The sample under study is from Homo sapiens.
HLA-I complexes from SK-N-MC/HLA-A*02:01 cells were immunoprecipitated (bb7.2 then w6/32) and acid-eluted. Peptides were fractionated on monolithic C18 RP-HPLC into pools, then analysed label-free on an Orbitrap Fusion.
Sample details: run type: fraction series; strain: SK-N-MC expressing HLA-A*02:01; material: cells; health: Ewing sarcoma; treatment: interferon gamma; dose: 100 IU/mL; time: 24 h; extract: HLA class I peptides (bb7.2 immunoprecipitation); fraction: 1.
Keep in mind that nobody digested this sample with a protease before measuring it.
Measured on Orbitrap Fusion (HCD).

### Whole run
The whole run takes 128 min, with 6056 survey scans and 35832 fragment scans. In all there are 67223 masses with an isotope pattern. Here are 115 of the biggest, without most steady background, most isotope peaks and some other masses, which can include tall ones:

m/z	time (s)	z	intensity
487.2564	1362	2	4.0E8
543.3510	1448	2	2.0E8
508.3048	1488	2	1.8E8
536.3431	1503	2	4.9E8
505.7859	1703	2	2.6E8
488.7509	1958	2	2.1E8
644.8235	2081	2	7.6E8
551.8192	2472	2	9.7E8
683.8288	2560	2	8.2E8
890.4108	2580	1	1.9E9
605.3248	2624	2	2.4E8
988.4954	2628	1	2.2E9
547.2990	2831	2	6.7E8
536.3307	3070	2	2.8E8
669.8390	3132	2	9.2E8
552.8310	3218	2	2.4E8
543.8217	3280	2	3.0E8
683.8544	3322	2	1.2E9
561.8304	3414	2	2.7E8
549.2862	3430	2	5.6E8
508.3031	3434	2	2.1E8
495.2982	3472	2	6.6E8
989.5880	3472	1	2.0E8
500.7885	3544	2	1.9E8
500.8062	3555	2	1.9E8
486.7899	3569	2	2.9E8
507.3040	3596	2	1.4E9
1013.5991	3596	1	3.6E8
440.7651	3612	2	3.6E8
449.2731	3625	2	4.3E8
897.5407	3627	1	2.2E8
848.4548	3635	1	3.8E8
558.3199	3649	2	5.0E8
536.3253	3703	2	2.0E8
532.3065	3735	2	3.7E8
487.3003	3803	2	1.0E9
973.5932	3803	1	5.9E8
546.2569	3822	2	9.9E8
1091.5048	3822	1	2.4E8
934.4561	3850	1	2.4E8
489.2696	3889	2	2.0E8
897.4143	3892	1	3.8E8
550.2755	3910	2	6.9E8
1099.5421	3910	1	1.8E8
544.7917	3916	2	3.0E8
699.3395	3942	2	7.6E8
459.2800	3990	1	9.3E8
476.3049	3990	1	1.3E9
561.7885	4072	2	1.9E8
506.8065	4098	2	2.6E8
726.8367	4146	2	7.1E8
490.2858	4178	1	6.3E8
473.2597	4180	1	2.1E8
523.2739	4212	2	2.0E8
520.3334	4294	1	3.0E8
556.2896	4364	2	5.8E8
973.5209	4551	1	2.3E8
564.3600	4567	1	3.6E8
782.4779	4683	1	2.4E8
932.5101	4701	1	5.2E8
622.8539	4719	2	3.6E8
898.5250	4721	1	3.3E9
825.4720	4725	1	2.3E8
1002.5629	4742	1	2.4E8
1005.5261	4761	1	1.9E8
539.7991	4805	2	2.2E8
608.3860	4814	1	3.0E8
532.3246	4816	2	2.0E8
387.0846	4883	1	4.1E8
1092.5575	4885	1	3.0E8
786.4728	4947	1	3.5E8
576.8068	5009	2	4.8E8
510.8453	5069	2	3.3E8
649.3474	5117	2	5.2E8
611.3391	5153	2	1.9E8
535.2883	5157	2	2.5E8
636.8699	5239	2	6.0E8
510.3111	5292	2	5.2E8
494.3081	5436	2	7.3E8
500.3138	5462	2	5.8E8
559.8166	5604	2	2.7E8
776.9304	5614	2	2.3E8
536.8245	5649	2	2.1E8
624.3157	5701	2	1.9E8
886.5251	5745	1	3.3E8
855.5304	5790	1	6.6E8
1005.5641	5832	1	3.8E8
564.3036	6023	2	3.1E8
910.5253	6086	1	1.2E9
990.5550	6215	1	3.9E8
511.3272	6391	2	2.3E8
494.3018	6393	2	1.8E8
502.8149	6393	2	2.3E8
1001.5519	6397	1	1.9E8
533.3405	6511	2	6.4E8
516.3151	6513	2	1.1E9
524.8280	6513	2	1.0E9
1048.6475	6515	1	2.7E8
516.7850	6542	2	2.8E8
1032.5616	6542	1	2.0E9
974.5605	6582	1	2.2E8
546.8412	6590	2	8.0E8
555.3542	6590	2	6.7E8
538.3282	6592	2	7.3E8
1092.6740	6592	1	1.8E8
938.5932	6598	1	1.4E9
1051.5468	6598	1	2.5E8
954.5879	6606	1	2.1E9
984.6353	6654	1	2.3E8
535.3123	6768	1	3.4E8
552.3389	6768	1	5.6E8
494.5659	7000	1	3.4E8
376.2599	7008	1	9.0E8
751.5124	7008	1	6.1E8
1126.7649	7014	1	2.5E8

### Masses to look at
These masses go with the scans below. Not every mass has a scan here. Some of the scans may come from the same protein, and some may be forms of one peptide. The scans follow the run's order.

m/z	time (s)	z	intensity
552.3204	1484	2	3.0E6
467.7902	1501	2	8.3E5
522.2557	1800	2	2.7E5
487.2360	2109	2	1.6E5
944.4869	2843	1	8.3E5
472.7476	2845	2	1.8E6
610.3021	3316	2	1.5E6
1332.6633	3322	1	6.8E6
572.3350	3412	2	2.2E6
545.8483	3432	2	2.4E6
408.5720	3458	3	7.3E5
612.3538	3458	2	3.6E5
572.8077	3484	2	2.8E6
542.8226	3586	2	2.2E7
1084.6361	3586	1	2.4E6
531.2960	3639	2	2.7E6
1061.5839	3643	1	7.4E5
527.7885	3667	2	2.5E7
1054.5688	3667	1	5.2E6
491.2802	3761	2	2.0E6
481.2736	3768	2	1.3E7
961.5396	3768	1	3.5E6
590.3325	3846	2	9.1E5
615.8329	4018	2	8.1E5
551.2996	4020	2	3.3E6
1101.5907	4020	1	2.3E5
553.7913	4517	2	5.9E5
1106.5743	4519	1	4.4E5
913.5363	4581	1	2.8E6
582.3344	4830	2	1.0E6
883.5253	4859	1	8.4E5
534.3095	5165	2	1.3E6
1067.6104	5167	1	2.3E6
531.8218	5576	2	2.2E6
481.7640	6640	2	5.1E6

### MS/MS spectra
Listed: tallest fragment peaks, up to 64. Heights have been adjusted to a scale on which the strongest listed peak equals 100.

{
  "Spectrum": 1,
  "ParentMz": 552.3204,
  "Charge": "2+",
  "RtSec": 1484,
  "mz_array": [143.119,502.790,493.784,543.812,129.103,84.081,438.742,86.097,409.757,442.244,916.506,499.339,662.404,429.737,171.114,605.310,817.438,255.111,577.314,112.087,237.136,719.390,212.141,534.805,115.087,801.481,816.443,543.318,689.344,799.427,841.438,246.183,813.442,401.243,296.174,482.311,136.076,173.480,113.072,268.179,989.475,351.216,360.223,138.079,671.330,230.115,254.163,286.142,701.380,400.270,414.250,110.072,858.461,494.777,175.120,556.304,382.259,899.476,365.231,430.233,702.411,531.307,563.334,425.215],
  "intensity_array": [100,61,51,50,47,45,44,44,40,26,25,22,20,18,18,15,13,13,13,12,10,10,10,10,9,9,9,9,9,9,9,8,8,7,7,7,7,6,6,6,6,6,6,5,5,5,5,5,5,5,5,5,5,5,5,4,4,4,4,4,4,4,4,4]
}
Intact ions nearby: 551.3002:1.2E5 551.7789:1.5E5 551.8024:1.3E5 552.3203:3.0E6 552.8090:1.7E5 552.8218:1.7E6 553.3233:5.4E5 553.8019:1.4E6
Ranked matches:
* GIDRYPRKV 0.99
Peak annotations:
143.119,a2
493.784,b8++
543.812,p-NH3++
84.081,imm(K-NH3)
86.097,imm(L/I)
409.757,y6++
442.244,b4
916.506,y7-NH3
499.339,y4
662.404,y5
429.737,b7++
171.114,b2
605.310,b5
577.314,a5
112.087,imm(R-NH3)
801.481,y6-NH3
543.318,p-H2O++
841.438,b7-NH3
246.183,y2
401.243,y6-NH3++
482.311,y4-NH3
136.076,imm(Y)
254.163,int PR
286.142,b3
414.250,a4
858.461,b7
382.259,int PRK
425.215,b4-NH3

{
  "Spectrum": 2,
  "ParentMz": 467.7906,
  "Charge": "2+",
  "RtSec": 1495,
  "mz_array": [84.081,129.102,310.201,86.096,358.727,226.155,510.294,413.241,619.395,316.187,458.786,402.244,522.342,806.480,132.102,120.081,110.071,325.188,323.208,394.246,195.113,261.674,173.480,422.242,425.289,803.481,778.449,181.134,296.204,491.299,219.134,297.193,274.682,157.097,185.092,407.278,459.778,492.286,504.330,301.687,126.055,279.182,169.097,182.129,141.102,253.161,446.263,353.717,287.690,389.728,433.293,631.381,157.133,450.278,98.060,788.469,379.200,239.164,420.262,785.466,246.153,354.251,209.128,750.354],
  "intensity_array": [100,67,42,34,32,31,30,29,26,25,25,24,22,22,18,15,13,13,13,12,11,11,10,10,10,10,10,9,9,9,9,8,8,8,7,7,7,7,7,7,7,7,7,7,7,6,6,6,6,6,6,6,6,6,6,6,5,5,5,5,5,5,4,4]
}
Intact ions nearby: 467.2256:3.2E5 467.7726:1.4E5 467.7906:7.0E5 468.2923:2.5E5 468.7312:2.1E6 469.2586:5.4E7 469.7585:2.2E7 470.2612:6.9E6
Ranked matches:
* KPKAPPPSL 0.99
Peak annotations:
84.081,imm(K-NH3)
310.201,b6++
86.096,imm(L/I)
358.727,b7++
226.155,b2
510.294,y5
413.241,y4
619.395,b6
316.187,y3
458.786,p-H2O++
402.244,b8++
522.342,b5
806.480,y8
132.102,y1
394.246,int PKAP
195.113,int PP
261.674,b5++
425.289,b4
803.481,b8
491.299,int PKAPP
219.134,y2
297.193,int PKA
157.097,int PS-CO
185.092,int PS
407.278,b4-H2O
492.286,y5-H2O
504.330,b5-H2O
301.687,b6-NH3++
169.097,int AP
141.102,int AP-CO
253.161,b5-NH3++
788.469,y8-H2O
379.200,int PPPS
785.466,b8-H2O
354.251,b3
209.128,b2-NH3

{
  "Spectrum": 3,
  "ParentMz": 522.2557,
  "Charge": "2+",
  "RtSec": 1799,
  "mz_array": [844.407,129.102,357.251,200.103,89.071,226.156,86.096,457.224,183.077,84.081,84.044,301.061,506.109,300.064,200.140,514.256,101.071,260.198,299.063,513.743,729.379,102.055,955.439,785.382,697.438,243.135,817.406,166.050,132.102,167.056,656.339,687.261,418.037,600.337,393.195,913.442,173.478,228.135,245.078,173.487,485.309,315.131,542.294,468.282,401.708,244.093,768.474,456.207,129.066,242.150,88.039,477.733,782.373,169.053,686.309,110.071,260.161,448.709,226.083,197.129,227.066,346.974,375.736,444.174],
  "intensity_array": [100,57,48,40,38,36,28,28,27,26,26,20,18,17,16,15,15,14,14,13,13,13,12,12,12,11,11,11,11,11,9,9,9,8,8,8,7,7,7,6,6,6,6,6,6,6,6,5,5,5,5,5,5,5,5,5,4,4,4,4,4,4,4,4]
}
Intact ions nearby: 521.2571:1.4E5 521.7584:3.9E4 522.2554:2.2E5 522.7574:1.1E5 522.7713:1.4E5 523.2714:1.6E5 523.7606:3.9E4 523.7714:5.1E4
Ranked matches:
* AQDEDQPKL 0.99
Peak annotations:
844.407,y7
357.251,y3
200.103,b2
86.096,imm(L/I)
183.077,b2-NH3
84.081,imm(K-NH3)
84.044,imm(E-H2O)
101.071,imm(Q)
260.198,y2
513.743,p-NH3++
729.379,y6
102.055,imm(E)
955.439,y8-NH3
132.102,y1
687.261,b6
600.337,y5
485.309,y4
315.131,b3
468.282,y4-NH3
88.039,imm(D)
477.733,y8-H2O++
444.174,b4

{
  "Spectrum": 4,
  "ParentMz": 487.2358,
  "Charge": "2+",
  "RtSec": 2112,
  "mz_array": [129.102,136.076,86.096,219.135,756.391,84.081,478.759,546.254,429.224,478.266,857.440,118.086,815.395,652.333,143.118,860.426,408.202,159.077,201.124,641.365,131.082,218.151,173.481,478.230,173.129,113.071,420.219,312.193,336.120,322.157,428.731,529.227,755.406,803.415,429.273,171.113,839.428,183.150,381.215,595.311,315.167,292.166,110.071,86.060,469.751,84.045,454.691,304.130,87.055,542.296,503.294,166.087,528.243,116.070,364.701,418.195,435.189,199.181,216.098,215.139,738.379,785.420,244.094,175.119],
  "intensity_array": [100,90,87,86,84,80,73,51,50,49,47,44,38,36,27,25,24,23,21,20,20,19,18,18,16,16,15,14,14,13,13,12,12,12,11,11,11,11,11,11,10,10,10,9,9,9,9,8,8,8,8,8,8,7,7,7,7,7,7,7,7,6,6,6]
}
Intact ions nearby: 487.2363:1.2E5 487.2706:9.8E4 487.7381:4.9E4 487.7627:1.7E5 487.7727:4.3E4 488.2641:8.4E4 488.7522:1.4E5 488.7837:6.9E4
Ranked matches:
* GTYGDVYKA 0.99
Peak annotations:
136.076,imm(Y)
84.081,imm(K-NH3)
815.395,y7
652.333,y6
408.202,y7++
159.077,b2
201.124,y2-NH3
131.082,a2
218.151,y2
478.230,p-H2O++
336.120,int YGD
381.215,y3
595.311,y5
304.130,b3-H2O
435.189,int YGDV

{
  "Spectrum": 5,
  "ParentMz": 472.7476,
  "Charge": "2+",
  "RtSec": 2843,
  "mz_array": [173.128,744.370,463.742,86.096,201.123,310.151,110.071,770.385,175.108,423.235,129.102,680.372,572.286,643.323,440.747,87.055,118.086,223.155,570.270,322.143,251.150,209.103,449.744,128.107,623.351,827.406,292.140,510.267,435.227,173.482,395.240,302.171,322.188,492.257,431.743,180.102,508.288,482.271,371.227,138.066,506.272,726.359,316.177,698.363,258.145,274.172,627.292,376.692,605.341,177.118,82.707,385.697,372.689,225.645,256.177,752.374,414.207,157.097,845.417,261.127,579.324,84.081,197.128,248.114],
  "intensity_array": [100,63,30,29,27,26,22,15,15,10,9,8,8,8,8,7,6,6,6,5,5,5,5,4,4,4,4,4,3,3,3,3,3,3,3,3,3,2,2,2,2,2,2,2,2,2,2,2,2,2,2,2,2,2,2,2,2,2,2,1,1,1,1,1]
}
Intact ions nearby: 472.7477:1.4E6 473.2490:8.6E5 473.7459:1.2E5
Ranked matches:
* SLTAHIM[Oxidation]GV 0.99
Peak annotations:
173.128,a2
744.370,y7
463.742,p-H2O++
86.096,imm(L/I)
201.123,b2
310.151,int TAH
110.071,imm(H)
770.385,b7
175.108,y2
423.235,int LTAH
680.372,y7-CH4SO
572.286,y5
643.323,y6
440.747,p-CH4SO++
118.086,y1
223.155,int HI-CO
322.143,y3
251.150,int HI
209.103,int AH
623.351,b6
827.406,b8
292.140,int TAH-H2O
510.267,b5
435.227,y4
302.171,b3
322.188,int AHI
492.257,b5-H2O
508.288,y5-CH4SO
482.271,a5
371.227,y4-CH4SO
726.359,y7-H2O
258.145,y3-CH4SO
376.692,b7-H2O++
605.341,b6-H2O
385.697,b7++
372.689,y7++
752.374,b7-H2O
414.207,b8++
157.097,y2-H2O
261.127,int IM[Oxidation]
579.324,y6-CH4SO

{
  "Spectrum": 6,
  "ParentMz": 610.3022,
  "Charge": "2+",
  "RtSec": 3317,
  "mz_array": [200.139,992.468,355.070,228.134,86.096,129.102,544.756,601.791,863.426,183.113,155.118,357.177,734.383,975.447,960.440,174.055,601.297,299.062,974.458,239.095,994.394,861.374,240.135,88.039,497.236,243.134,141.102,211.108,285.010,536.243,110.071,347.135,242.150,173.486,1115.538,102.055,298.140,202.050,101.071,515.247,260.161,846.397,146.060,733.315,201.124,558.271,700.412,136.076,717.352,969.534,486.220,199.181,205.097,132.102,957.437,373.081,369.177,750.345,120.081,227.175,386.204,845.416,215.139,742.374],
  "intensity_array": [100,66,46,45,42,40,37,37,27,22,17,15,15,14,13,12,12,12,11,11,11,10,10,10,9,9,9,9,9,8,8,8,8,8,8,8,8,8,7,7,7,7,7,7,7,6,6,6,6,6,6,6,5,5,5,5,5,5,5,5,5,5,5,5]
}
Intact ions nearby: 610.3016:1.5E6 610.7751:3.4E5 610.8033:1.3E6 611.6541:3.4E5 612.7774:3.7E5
Ranked matches: not identified

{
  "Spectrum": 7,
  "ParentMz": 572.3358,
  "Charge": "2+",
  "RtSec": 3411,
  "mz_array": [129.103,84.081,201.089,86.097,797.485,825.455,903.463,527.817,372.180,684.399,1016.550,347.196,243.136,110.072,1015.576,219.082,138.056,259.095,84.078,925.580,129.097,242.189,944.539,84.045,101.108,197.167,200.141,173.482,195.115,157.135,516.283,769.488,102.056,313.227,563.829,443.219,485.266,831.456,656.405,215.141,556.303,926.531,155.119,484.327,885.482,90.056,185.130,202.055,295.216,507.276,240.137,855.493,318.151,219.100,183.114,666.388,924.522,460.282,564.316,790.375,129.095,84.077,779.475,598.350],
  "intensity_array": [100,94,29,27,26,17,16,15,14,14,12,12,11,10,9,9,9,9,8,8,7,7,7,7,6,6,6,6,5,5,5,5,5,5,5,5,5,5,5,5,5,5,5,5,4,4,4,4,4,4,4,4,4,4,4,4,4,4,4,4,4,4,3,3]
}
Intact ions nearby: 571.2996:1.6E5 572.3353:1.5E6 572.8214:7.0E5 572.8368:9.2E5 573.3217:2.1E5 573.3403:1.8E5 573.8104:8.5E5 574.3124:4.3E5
Ranked matches:
* KAIEELLKEA 0.99
Peak annotations:
84.081,imm(K-NH3)
201.089,y2-H2O
86.097,imm(L/I)
797.485,b7
527.817,b9++
372.180,int IEE
684.399,b6
347.196,y3
1015.576,y9
925.580,b8
944.539,y8
84.045,imm(E-H2O)
101.108,a1
200.141,b2
769.488,a7
102.056,imm(E)
313.227,b3
563.829,p-NH3++
443.219,int AIEE
485.266,int IEEL
831.456,y7
656.405,a6
926.531,y8-H2O
90.056,y1
295.216,b3-H2O
219.100,y2
183.114,b2-NH3
666.388,b6-H2O
460.282,y4
779.475,b7-H2O

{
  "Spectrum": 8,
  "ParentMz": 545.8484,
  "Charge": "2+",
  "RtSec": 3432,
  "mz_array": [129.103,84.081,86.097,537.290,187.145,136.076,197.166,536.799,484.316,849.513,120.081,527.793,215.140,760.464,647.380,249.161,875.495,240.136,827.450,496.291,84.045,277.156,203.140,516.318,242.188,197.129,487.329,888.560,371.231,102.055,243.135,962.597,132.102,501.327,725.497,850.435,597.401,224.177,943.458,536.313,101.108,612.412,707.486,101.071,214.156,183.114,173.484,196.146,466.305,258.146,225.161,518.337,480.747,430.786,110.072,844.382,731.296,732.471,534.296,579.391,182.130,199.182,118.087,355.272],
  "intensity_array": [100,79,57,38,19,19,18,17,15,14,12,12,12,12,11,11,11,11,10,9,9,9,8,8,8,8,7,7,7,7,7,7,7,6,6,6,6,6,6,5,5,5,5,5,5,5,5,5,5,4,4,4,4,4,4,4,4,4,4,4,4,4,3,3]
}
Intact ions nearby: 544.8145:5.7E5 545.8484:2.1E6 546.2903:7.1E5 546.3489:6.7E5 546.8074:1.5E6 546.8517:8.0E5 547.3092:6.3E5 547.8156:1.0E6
Ranked matches:
* KILEKIYLA 0.99
Peak annotations:
84.081,imm(K-NH3)
86.097,imm(L/I)
136.076,imm(Y)
484.316,b4
849.513,y7
84.045,imm(E-H2O)
203.140,y2
242.188,b2
888.560,b7
371.231,int LEK
102.055,imm(E)
962.597,y8
501.327,b8++
725.497,b6
224.177,b2-H2O
101.108,a1
612.412,b5
707.486,b6-H2O
466.305,b4-H2O
225.161,b2-NH3
518.337,int KIYL
534.296,int EKIY
355.272,b3

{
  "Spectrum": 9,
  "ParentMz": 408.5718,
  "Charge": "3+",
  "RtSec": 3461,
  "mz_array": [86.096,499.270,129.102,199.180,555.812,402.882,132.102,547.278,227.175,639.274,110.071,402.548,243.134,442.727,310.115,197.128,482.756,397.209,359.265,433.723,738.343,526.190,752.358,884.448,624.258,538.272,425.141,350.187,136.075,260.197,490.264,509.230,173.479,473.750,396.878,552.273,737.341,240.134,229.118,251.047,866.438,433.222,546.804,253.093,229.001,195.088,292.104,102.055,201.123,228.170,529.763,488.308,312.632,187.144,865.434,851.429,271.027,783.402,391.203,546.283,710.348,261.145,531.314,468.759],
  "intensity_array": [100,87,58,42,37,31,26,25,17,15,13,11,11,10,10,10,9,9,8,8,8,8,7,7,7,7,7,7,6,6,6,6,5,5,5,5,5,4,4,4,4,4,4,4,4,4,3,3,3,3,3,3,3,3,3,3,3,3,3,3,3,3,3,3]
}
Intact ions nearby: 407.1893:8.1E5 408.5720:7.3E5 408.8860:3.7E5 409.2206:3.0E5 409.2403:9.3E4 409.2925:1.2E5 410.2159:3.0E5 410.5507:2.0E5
Ranked matches:
* ILLTDHGDVKL 0.99
Peak annotations:
86.096,imm(L/I)
499.270,y9++
199.180,a2
555.812,y10++
132.102,y1
227.175,b2
110.071,imm(H)
442.727,y8++
310.115,int DHG
482.756,b9++
359.265,y3
433.723,y8-H2O++
884.448,y8
425.141,int DHGD
260.197,y2
490.264,y9-H2O++
473.750,b9-H2O++
866.438,y8-H2O
433.222,b8++
546.804,b10++
253.093,int DH
195.088,int HG
228.170,int VK
865.434,b8
783.402,y7
531.314,y5

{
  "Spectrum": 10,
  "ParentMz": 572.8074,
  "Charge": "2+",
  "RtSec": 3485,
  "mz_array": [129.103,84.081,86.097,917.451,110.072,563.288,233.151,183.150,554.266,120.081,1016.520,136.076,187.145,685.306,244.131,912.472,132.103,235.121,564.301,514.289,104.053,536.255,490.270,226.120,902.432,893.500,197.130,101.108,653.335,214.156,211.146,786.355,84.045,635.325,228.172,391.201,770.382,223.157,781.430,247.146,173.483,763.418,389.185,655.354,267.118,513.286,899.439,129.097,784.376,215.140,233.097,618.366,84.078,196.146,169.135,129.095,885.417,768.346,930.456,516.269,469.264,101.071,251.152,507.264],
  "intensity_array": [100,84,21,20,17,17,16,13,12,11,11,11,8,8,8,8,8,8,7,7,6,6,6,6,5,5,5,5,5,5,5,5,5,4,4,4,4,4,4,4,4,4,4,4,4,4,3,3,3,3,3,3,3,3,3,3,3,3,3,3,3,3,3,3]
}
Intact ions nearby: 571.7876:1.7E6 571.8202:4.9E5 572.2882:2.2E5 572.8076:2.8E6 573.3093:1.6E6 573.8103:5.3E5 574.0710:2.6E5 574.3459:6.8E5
Ranked matches:
* KVFDKYMTI 0.99
Peak annotations:
84.081,imm(K-NH3)
86.097,imm(L/I)
917.451,y7
233.151,y2
554.266,int FDKY
120.081,imm(F)
1016.520,y8
136.076,imm(Y)
912.472,b7
132.103,y1
564.301,p-NH3++
104.053,imm(M)
490.270,b4
101.108,a1
211.146,b2-NH3
228.172,b2
391.201,int FDK
770.382,y6
781.430,b6
763.418,b6-H2O
655.354,y5
899.439,y7-H2O
215.140,y2-H2O
618.366,b5
507.264,b8++

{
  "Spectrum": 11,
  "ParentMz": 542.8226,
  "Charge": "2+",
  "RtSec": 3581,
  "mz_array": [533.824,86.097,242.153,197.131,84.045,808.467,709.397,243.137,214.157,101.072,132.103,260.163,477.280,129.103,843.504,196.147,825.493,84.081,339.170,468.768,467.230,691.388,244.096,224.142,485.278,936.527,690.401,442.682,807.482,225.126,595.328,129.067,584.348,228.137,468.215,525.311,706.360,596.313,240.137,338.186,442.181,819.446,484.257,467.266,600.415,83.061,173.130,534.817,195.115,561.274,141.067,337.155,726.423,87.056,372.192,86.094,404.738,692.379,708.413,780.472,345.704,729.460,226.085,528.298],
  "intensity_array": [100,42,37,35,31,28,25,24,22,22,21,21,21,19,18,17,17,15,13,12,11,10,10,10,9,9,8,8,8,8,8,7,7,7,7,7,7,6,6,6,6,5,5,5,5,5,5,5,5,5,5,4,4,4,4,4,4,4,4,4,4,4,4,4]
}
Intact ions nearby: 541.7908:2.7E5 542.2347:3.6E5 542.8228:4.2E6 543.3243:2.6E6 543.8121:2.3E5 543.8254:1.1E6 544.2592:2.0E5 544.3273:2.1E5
Ranked matches:
* QLNEKLVQL 0.99
Peak annotations:
533.824,p-H2O++
86.097,imm(L/I)
242.153,b2
84.045,imm(E-H2O)
808.467,b7-NH3
709.397,b6-NH3
243.137,y2-NH3
214.157,a2
101.072,a1
132.103,y1
260.163,y2
477.280,b8++
843.504,y7
825.493,b7
84.081,imm(K-NH3)
339.170,b3-NH3
468.768,b8-NH3++
467.230,b4-H2O
244.096,int NE
224.142,b2-H2O
485.278,int LNEK
936.527,b8-NH3
807.482,b7-H2O
225.126,b2-NH3
595.328,b5-H2O
228.137,int LN
468.215,b4-NH3
596.313,b5-NH3
338.186,b3-H2O
600.415,y5
726.423,b6
87.056,imm(N)
372.192,int NEK
404.738,b7-NH3++
708.413,b6-H2O
729.460,y6
226.085,int NE-H2O

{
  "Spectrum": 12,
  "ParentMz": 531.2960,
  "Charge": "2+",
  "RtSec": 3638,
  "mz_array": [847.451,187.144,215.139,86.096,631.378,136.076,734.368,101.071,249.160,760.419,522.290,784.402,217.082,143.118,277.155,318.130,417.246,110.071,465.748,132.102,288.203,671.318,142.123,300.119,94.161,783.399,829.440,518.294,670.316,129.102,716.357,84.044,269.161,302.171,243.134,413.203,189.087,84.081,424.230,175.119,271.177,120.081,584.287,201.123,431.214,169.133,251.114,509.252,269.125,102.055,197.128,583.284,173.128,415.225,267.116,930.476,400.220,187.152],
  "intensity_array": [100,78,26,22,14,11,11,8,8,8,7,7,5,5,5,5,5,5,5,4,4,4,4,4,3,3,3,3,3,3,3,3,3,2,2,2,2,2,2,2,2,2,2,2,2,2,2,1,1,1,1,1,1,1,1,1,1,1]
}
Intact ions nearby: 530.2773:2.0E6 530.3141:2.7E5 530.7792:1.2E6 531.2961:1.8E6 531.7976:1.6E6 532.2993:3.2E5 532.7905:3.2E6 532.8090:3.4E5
Ranked matches:
* TISETIERL 0.99
Peak annotations:
847.451,y7
187.144,a2
215.139,b2
86.096,imm(L/I)
631.378,y5
760.419,y6
522.290,p-H2O++
217.082,int SE
318.130,int SET
417.246,y3
465.748,b8++
132.102,y1
288.203,y2
300.119,int SET-H2O
829.440,y7-H2O
84.044,imm(E-H2O)
302.171,b3
243.134,int IE
413.203,b4-H2O
189.087,int SE-CO
424.230,y7++
271.177,y2-NH3
201.123,int IS
431.214,b4
102.055,imm(E)
197.128,b2-H2O
173.128,int IS-CO
415.225,y7-H2O++
400.220,y3-NH3

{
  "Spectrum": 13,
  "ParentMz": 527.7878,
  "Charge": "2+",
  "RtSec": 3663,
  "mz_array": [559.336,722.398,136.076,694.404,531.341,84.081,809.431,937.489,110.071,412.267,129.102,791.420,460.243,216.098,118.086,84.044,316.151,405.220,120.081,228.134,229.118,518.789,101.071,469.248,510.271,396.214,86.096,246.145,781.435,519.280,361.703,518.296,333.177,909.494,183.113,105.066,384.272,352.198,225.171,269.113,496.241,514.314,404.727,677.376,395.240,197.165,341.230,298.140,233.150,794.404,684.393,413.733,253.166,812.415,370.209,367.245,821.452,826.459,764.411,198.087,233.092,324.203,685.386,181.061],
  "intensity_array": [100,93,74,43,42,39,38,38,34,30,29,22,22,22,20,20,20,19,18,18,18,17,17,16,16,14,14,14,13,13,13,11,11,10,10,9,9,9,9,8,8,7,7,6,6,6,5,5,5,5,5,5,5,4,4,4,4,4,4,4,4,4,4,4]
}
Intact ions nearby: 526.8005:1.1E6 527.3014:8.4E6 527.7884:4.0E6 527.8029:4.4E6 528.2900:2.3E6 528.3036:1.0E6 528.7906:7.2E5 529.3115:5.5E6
Ranked matches:
* RLAAFYSQV 0.99
Peak annotations:
559.336,b5
722.398,b6
136.076,imm(Y)
694.404,a6
531.341,a5
809.431,b7
937.489,b8
412.267,b4
791.420,b7-H2O
460.243,b8-H2O++
216.098,int SQ
118.086,y1
84.044,imm(Q-NH3)
316.151,y3-NH3
405.220,b7++
120.081,imm(F)
228.134,y2-H2O
229.118,y2-NH3
101.071,imm(Q)
469.248,b8++
396.214,b7-H2O++
86.096,imm(L/I)
246.145,y2
781.435,a7
519.280,p-NH3++
361.703,b6++
333.177,y3
909.494,a8
384.272,a4
496.241,y4
395.240,b4-NH3
341.230,b3
253.166,b2-NH3
198.087,int SQ-H2O
324.203,b3-NH3
Probably co-isolated: KIDDVLHTL (2+, m/z 527.30): y2 233.150, y3 370.209, b6 684.393, y7 812.415, b7 821.452

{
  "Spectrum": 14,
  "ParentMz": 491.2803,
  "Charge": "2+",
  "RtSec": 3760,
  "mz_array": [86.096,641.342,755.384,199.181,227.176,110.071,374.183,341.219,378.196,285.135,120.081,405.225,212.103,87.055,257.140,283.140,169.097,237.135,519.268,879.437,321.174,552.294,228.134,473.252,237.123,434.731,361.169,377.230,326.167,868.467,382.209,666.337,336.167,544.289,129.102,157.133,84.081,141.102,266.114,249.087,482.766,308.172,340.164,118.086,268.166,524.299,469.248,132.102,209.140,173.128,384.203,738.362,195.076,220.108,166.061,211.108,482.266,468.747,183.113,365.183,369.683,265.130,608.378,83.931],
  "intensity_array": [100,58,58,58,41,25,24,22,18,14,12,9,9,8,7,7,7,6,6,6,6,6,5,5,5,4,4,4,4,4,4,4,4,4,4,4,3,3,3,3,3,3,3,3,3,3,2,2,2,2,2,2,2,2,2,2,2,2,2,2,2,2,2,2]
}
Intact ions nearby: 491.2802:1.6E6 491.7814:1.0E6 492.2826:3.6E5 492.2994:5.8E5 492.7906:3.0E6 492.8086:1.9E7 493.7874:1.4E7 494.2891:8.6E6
Ranked matches:
* LLNPAVHFA 0.99
Peak annotations:
86.096,imm(L/I)
641.342,y6
755.384,y7
199.181,a2
227.176,b2
110.071,imm(H)
374.183,y3
341.219,b3
378.196,y7++
285.135,int HF
120.081,imm(F)
405.225,int PAVH
212.103,int NP
87.055,imm(N)
257.140,int HF-CO
283.140,int NPA
169.097,int PA
237.135,int VH
321.174,y6++
552.294,int PAVHF
228.134,int LN
473.252,y4
237.123,y2
868.467,y8
382.209,int NPAV
544.289,y5
141.102,int PA-CO
482.766,p-NH3++
308.172,int AVH
268.166,int PAV
209.140,int VH-CO
384.203,int VHF
738.362,y7-NH3
369.683,y7-NH3++
608.378,b6

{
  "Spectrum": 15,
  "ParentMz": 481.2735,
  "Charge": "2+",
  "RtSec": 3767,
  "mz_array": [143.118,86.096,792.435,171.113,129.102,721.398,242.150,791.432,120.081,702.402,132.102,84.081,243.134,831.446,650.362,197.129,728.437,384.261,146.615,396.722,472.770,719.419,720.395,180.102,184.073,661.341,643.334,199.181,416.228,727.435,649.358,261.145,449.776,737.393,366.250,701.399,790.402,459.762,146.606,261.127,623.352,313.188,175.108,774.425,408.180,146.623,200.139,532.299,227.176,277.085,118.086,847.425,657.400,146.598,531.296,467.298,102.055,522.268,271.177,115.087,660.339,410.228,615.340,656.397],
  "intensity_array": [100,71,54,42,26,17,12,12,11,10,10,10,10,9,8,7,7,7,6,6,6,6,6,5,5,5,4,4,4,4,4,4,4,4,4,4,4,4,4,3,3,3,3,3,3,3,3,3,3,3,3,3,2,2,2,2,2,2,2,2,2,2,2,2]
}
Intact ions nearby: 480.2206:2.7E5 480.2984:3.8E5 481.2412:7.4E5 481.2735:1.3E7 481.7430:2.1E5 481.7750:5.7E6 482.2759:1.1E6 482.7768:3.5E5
Ranked matches:
* GLAAKLM[Oxidation]EL 0.99
Peak annotations:
143.118,a2
86.096,imm(L/I)
171.113,b2
242.150,b3
791.432,y7
132.102,y1
84.081,imm(K-NH3)
243.134,y2-H2O
384.261,int LAAK
720.395,y6
727.435,y7-CH4SO
649.358,y5
261.145,y2
701.399,b7
261.127,int LM[Oxidation]
313.188,b4
408.180,y3
200.139,int AK
277.085,int M[Oxidation]E
102.055,imm(E)
271.177,int AAK
656.397,y6-CH4SO

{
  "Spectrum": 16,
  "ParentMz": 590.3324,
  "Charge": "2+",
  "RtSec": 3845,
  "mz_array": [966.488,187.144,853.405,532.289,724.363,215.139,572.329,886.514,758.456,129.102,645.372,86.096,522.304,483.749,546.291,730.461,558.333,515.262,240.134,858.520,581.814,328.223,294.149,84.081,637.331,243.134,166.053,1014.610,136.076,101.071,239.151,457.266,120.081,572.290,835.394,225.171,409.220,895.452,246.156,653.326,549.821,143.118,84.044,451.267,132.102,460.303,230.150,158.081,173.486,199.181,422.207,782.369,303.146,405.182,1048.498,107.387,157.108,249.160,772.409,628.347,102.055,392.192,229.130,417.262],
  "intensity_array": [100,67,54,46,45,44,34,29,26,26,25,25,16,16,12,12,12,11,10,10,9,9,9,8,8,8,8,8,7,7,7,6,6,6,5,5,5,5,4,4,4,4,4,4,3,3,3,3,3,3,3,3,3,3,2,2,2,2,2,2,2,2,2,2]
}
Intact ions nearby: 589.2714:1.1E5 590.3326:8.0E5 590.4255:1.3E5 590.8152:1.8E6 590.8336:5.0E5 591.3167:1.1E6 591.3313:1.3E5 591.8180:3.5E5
Ranked matches:
* RLFDLIQKM[Oxidation] 0.99
Peak annotations:
532.289,b4
886.514,b7
758.456,b6
645.372,b5
86.096,imm(L/I)
730.461,a6
558.333,p-CH4SO++
515.262,b4-NH3
858.520,a7
581.814,p-NH3++
294.149,y2
84.081,imm(K-NH3)
166.053,y1
1014.610,b8
101.071,imm(Q)
120.081,imm(F)
84.044,imm(Q-NH3)
230.150,y2-CH4SO
422.207,y3
405.182,y3-NH3
628.347,b5-NH3
102.055,y1-CH4SO
417.262,b3
Probably co-isolated: TLLESDLYRA (2+, m/z 590.81): b2 215.139, y2 246.156, b3 328.223, y3 409.220, b4 457.266, y4 522.304, y5 637.331, y6 724.363, b7 772.409, y7 853.405, y8 966.488

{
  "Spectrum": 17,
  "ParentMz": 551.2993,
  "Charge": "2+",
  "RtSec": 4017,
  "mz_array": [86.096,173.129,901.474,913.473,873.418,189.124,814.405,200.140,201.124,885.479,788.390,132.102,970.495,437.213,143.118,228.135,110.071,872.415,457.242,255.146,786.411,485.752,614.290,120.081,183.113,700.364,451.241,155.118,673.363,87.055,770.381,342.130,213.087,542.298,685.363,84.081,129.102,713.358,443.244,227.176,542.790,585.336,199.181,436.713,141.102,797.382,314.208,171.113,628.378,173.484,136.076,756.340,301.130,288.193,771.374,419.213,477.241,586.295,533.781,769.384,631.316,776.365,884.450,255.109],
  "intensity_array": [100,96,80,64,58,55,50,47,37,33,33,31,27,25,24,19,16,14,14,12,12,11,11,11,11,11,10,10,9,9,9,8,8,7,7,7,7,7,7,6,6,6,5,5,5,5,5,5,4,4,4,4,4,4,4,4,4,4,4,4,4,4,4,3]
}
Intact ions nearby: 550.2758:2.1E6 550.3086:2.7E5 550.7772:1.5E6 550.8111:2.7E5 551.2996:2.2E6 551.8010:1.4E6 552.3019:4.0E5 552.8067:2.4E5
Ranked matches:
* SLLDRDNVGL 0.99
Peak annotations:
86.096,imm(L/I)
173.129,a2
901.474,y8
913.473,b8
189.124,y2
814.405,b7
201.124,b2
885.479,a8
788.390,y7
132.102,y1
970.495,b9
457.242,b8++
786.411,a7
485.752,b9++
183.113,b2-H2O
700.364,b6
451.241,y8++
673.363,y6
87.055,imm(N)
770.381,y7-H2O
542.298,p-H2O++
227.176,int LL
542.790,p-NH3++
585.336,b5
199.181,int LL-CO
797.382,b7-NH3
314.208,b3
171.113,y2-H2O
288.193,y3
477.241,b9-NH3++
884.450,y8-NH3

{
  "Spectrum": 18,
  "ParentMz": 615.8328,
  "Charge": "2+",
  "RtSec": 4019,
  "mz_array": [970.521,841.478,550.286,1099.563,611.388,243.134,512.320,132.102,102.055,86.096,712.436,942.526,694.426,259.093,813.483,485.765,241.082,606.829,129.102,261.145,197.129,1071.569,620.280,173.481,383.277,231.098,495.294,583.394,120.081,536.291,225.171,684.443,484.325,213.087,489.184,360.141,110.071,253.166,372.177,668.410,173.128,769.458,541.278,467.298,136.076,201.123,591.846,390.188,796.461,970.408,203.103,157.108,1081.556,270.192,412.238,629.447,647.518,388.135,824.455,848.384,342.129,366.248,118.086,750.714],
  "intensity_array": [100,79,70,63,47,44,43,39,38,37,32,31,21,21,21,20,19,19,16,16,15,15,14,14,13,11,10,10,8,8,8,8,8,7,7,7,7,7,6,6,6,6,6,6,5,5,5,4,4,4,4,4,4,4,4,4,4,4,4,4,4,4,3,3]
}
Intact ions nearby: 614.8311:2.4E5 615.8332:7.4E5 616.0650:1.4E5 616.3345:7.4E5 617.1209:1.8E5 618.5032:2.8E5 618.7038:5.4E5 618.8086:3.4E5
Ranked matches:
* RLIEVTEEEL 0.99
Peak annotations:
970.521,b8
841.478,b7
550.286,b9++
1099.563,b9
611.388,b5
243.134,y2-H2O
512.320,b4
132.102,y1
102.055,imm(E)
86.096,imm(L/I)
712.436,b6
942.526,a8
694.426,b6-H2O
259.093,int EE
813.483,a7
485.765,b8++
241.082,int EE-H2O
606.829,p-H2O++
261.145,y2
1071.569,a9
620.280,y5
383.277,b3
231.098,int TE
495.294,b4-NH3
583.394,a5
684.443,a6
484.325,a4
213.087,int TE-H2O
489.184,int TEEE
360.141,int TEE
253.166,b2-NH3
372.177,y3-H2O
173.128,int VT-CO
541.278,b9-H2O++
201.123,int VT
390.188,y3
203.103,int TE-CO
1081.556,b9-H2O
270.192,b2
412.238,b7-H2O++
388.135,int EEE
824.455,b7-NH3
848.384,y7
342.129,int TEE-H2O
366.248,b3-NH3

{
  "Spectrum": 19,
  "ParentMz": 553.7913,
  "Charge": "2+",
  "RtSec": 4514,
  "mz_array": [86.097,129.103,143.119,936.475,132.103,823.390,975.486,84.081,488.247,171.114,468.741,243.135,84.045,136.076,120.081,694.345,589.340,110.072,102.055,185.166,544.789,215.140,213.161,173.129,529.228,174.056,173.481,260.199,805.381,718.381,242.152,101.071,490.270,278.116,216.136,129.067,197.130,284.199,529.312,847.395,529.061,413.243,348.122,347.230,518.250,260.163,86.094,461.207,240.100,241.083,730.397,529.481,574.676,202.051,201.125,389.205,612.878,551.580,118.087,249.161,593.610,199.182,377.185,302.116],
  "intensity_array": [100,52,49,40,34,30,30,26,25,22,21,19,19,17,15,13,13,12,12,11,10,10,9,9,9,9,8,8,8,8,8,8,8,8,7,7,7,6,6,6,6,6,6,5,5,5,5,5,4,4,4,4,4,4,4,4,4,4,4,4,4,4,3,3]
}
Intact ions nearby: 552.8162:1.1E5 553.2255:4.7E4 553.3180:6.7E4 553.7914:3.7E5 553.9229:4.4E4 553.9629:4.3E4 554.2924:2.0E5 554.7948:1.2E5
Ranked matches:
* VLYNVEEQL 0.99
Peak annotations:
86.097,imm(L/I)
132.103,y1
975.486,b8
243.135,y2-NH3
84.045,imm(E-H2O)
136.076,imm(Y)
589.340,b5
102.055,imm(E)
185.166,a2
544.789,p-H2O++
213.161,b2
718.381,b6
242.152,y2-H2O
101.071,imm(Q)
490.270,b4
518.250,y4
260.163,y2
389.205,y3
377.185,int YNV

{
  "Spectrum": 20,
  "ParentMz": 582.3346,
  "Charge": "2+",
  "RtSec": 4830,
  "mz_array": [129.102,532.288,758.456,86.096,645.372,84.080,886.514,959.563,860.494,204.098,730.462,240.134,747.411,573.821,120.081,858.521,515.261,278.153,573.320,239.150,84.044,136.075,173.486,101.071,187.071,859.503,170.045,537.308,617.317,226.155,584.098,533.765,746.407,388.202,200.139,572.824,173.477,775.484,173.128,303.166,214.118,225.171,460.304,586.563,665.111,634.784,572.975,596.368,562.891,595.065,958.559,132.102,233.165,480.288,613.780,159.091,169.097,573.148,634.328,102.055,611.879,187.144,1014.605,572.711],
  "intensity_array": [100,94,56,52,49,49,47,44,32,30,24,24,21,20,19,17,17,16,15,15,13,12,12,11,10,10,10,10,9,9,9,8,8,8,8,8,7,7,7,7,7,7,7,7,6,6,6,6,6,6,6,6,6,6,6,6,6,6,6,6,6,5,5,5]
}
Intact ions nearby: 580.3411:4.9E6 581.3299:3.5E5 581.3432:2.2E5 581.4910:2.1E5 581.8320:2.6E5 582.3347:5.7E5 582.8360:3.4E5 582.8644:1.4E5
Relative to scan 16, the neutral mass is about 16.00 Da lighter. The peaks in common include scan 16's b4, b5, b6, b7 and b8. Shifted by that mass: that scan's y2 to 278.153.
Ranked matches:
* RLFDLIQKM 0.99
Peak annotations:
532.288,b4
758.456,b6
86.096,imm(L/I)
645.372,b5
84.080,imm(K-NH3)
886.514,b7
730.462,a6
747.411,y6
573.821,p-NH3++
120.081,imm(F)
858.521,a7
515.261,b4-NH3
278.153,y2
84.044,imm(Q-NH3)
101.071,imm(Q)
388.202,y3-H2O
1014.605,b8

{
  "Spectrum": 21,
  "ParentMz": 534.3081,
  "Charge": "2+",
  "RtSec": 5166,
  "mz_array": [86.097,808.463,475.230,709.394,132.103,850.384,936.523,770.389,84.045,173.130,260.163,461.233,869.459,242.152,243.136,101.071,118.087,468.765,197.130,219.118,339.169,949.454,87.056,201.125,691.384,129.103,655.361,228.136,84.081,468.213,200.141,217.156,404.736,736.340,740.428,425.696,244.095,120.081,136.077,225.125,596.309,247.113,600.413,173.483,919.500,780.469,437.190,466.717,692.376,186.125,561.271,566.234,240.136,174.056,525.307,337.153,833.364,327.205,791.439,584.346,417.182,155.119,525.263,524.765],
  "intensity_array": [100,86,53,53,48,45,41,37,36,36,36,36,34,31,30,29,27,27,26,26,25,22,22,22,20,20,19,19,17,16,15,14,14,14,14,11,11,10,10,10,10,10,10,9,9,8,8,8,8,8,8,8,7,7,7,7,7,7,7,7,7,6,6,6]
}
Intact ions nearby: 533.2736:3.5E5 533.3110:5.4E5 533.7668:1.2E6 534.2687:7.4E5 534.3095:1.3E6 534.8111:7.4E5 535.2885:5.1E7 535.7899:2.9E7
Relative to scan 11, the neutral mass is about 17.03 Da lighter. The peaks in common include scan 11's y1, y2 and y5. Shifted by that mass, divided by the ion's charge: that scan's b2 to 225.125, b6 to 709.394, b7 to 808.463, b8++ to 468.765.
Ranked matches:
* [Gln->pyro-Glu]-QLNEKLVQL 0.99
Peak annotations:
86.097,imm(L/I)
808.463,b7
709.394,b6
132.103,y1
936.523,b8
84.045,a1
260.163,y2
242.152,y2-H2O
243.136,y2-NH3
101.071,imm(Q)
468.765,b8++
197.130,a2
339.169,b3
87.056,imm(N)
691.384,b6-H2O
228.136,int LN
84.081,imm(K-NH3)
468.213,b4
200.141,int LN-CO
404.736,b7++
244.095,int NE
225.125,b2
596.309,b5
600.413,y5
919.500,b8-NH3
780.469,a7
525.307,p-H2O++
791.439,b7-NH3

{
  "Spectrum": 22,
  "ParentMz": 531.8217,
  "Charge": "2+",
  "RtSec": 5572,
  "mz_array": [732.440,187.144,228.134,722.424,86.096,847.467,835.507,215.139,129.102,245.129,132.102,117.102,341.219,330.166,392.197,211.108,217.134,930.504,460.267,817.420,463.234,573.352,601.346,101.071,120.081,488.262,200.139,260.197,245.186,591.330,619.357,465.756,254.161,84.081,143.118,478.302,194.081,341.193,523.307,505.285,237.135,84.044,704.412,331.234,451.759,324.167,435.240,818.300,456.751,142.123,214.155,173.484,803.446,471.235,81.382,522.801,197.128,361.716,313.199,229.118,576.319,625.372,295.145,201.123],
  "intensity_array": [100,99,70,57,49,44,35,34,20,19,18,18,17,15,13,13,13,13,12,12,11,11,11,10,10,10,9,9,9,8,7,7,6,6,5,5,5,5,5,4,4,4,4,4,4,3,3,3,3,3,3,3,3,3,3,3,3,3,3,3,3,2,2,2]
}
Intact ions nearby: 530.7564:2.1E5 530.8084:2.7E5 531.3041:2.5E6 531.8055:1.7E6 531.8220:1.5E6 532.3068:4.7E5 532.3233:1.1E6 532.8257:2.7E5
Ranked matches:
* VQIPFFAKL 0.99
Peak annotations:
228.134,b2
722.424,y6
86.096,imm(L/I)
835.507,y7
132.102,y1
341.219,b3
392.197,int PFF
211.108,b2-NH3
463.234,int PFFA
101.071,imm(Q)
120.081,imm(F)
200.139,a2
260.197,y2
591.330,int PFFAK
84.081,imm(K-NH3)
478.302,y4
523.307,p-NH3++
84.044,imm(Q-NH3)
331.234,y3
803.446,b7
361.716,y6++
625.372,y5
Probably co-isolated: TLDPRSFLL (2+, m/z 531.30): b2 215.139, y2 245.186, b3 330.166, y6 732.440, b7 817.420, y7 847.467, b8 930.504

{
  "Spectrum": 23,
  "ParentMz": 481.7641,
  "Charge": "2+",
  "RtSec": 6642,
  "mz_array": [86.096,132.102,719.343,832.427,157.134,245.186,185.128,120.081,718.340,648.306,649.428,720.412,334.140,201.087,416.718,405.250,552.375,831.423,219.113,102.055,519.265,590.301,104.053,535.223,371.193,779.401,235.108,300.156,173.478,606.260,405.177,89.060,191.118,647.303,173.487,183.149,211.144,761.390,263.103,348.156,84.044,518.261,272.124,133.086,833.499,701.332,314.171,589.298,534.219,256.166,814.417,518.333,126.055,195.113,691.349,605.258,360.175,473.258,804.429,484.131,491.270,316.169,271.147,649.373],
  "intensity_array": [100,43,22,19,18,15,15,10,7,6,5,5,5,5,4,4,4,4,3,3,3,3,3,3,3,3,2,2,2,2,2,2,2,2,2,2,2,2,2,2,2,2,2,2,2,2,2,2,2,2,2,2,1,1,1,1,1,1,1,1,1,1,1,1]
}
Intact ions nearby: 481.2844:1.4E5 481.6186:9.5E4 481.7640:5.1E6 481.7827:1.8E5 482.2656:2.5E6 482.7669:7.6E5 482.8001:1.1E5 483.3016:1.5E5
Ranked matches: none found

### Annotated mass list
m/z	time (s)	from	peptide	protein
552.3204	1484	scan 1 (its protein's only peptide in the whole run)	GIDRYPRKV	RPL27 (rests on one peptide)
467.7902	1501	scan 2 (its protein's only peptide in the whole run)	KPKAPPPSL	CHMP5 (rests on one peptide)
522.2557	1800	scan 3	AQDEDQPKL	DMXL2
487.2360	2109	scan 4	GTYGDVYKA	MAP4K5 (or a close relative)
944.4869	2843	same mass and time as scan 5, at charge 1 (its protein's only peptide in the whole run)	SLTAHIM[Oxidation]GV	ZDHHC5 (rests on one peptide)
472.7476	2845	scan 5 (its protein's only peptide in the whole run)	SLTAHIM[Oxidation]GV	ZDHHC5 (rests on one peptide)
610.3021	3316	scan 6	unassigned	-
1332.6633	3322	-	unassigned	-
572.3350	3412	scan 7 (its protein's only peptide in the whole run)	KAIEELLKEA	POLR1D (rests on one peptide)
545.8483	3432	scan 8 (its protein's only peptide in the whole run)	KILEKIYLA	DCAF17 (rests on one peptide)
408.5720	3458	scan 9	ILLTDHGDVKL	MAP4K5
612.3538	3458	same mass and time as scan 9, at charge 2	ILLTDHGDVKL	MAP4K5
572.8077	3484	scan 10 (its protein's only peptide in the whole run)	KVFDKYMTI	ANXA5 (rests on one peptide)
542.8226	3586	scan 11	QLNEKLVQL	GPN2
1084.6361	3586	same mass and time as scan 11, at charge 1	QLNEKLVQL	GPN2
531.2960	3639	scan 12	TISETIERL	TARS1
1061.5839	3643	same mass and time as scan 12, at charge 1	TISETIERL	TARS1
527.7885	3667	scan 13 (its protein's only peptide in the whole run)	RLAAFYSQV	LMF2 (rests on one peptide)
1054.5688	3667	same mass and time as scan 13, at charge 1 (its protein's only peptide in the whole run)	RLAAFYSQV	LMF2 (rests on one peptide)
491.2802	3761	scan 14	LLNPAVHFA	DDX11 (or a close relative)
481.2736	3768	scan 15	GLAAKLM[Oxidation]EL	NAA20
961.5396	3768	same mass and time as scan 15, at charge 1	GLAAKLM[Oxidation]EL	NAA20
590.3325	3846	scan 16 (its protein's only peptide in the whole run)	RLFDLIQKM[Oxidation]	CLK1 (rests on one peptide)
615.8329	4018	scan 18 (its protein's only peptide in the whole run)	RLIEVTEEEL	CYB5R4 (rests on one peptide)
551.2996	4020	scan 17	SLLDRDNVGL	ANGEL2
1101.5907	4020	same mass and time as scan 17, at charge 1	SLLDRDNVGL	ANGEL2
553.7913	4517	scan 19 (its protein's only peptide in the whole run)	VLYNVEEQL	EML1 (rests on one peptide)
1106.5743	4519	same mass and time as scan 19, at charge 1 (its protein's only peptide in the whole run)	VLYNVEEQL	EML1 (rests on one peptide)
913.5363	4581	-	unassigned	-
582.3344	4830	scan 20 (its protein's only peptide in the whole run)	RLFDLIQKM	CLK1 (rests on one peptide)
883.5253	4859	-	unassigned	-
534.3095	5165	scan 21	[Gln->pyro-Glu]-QLNEKLVQL	GPN2
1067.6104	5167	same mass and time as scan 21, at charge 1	[Gln->pyro-Glu]-QLNEKLVQL	GPN2
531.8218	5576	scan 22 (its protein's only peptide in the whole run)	VQIPFFAKL	DPYD (rests on one peptide)
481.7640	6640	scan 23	unassigned	-

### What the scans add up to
- Scans 4 and 9: 2 peptides of Mitogen-activated protein kinase kinase kinase kinase 5 (MAP4K5, Q9Y4K4). These scans cover residues 29-37 and 146-156 of its 846 residues. 1 of the peptides could also come from a close relative.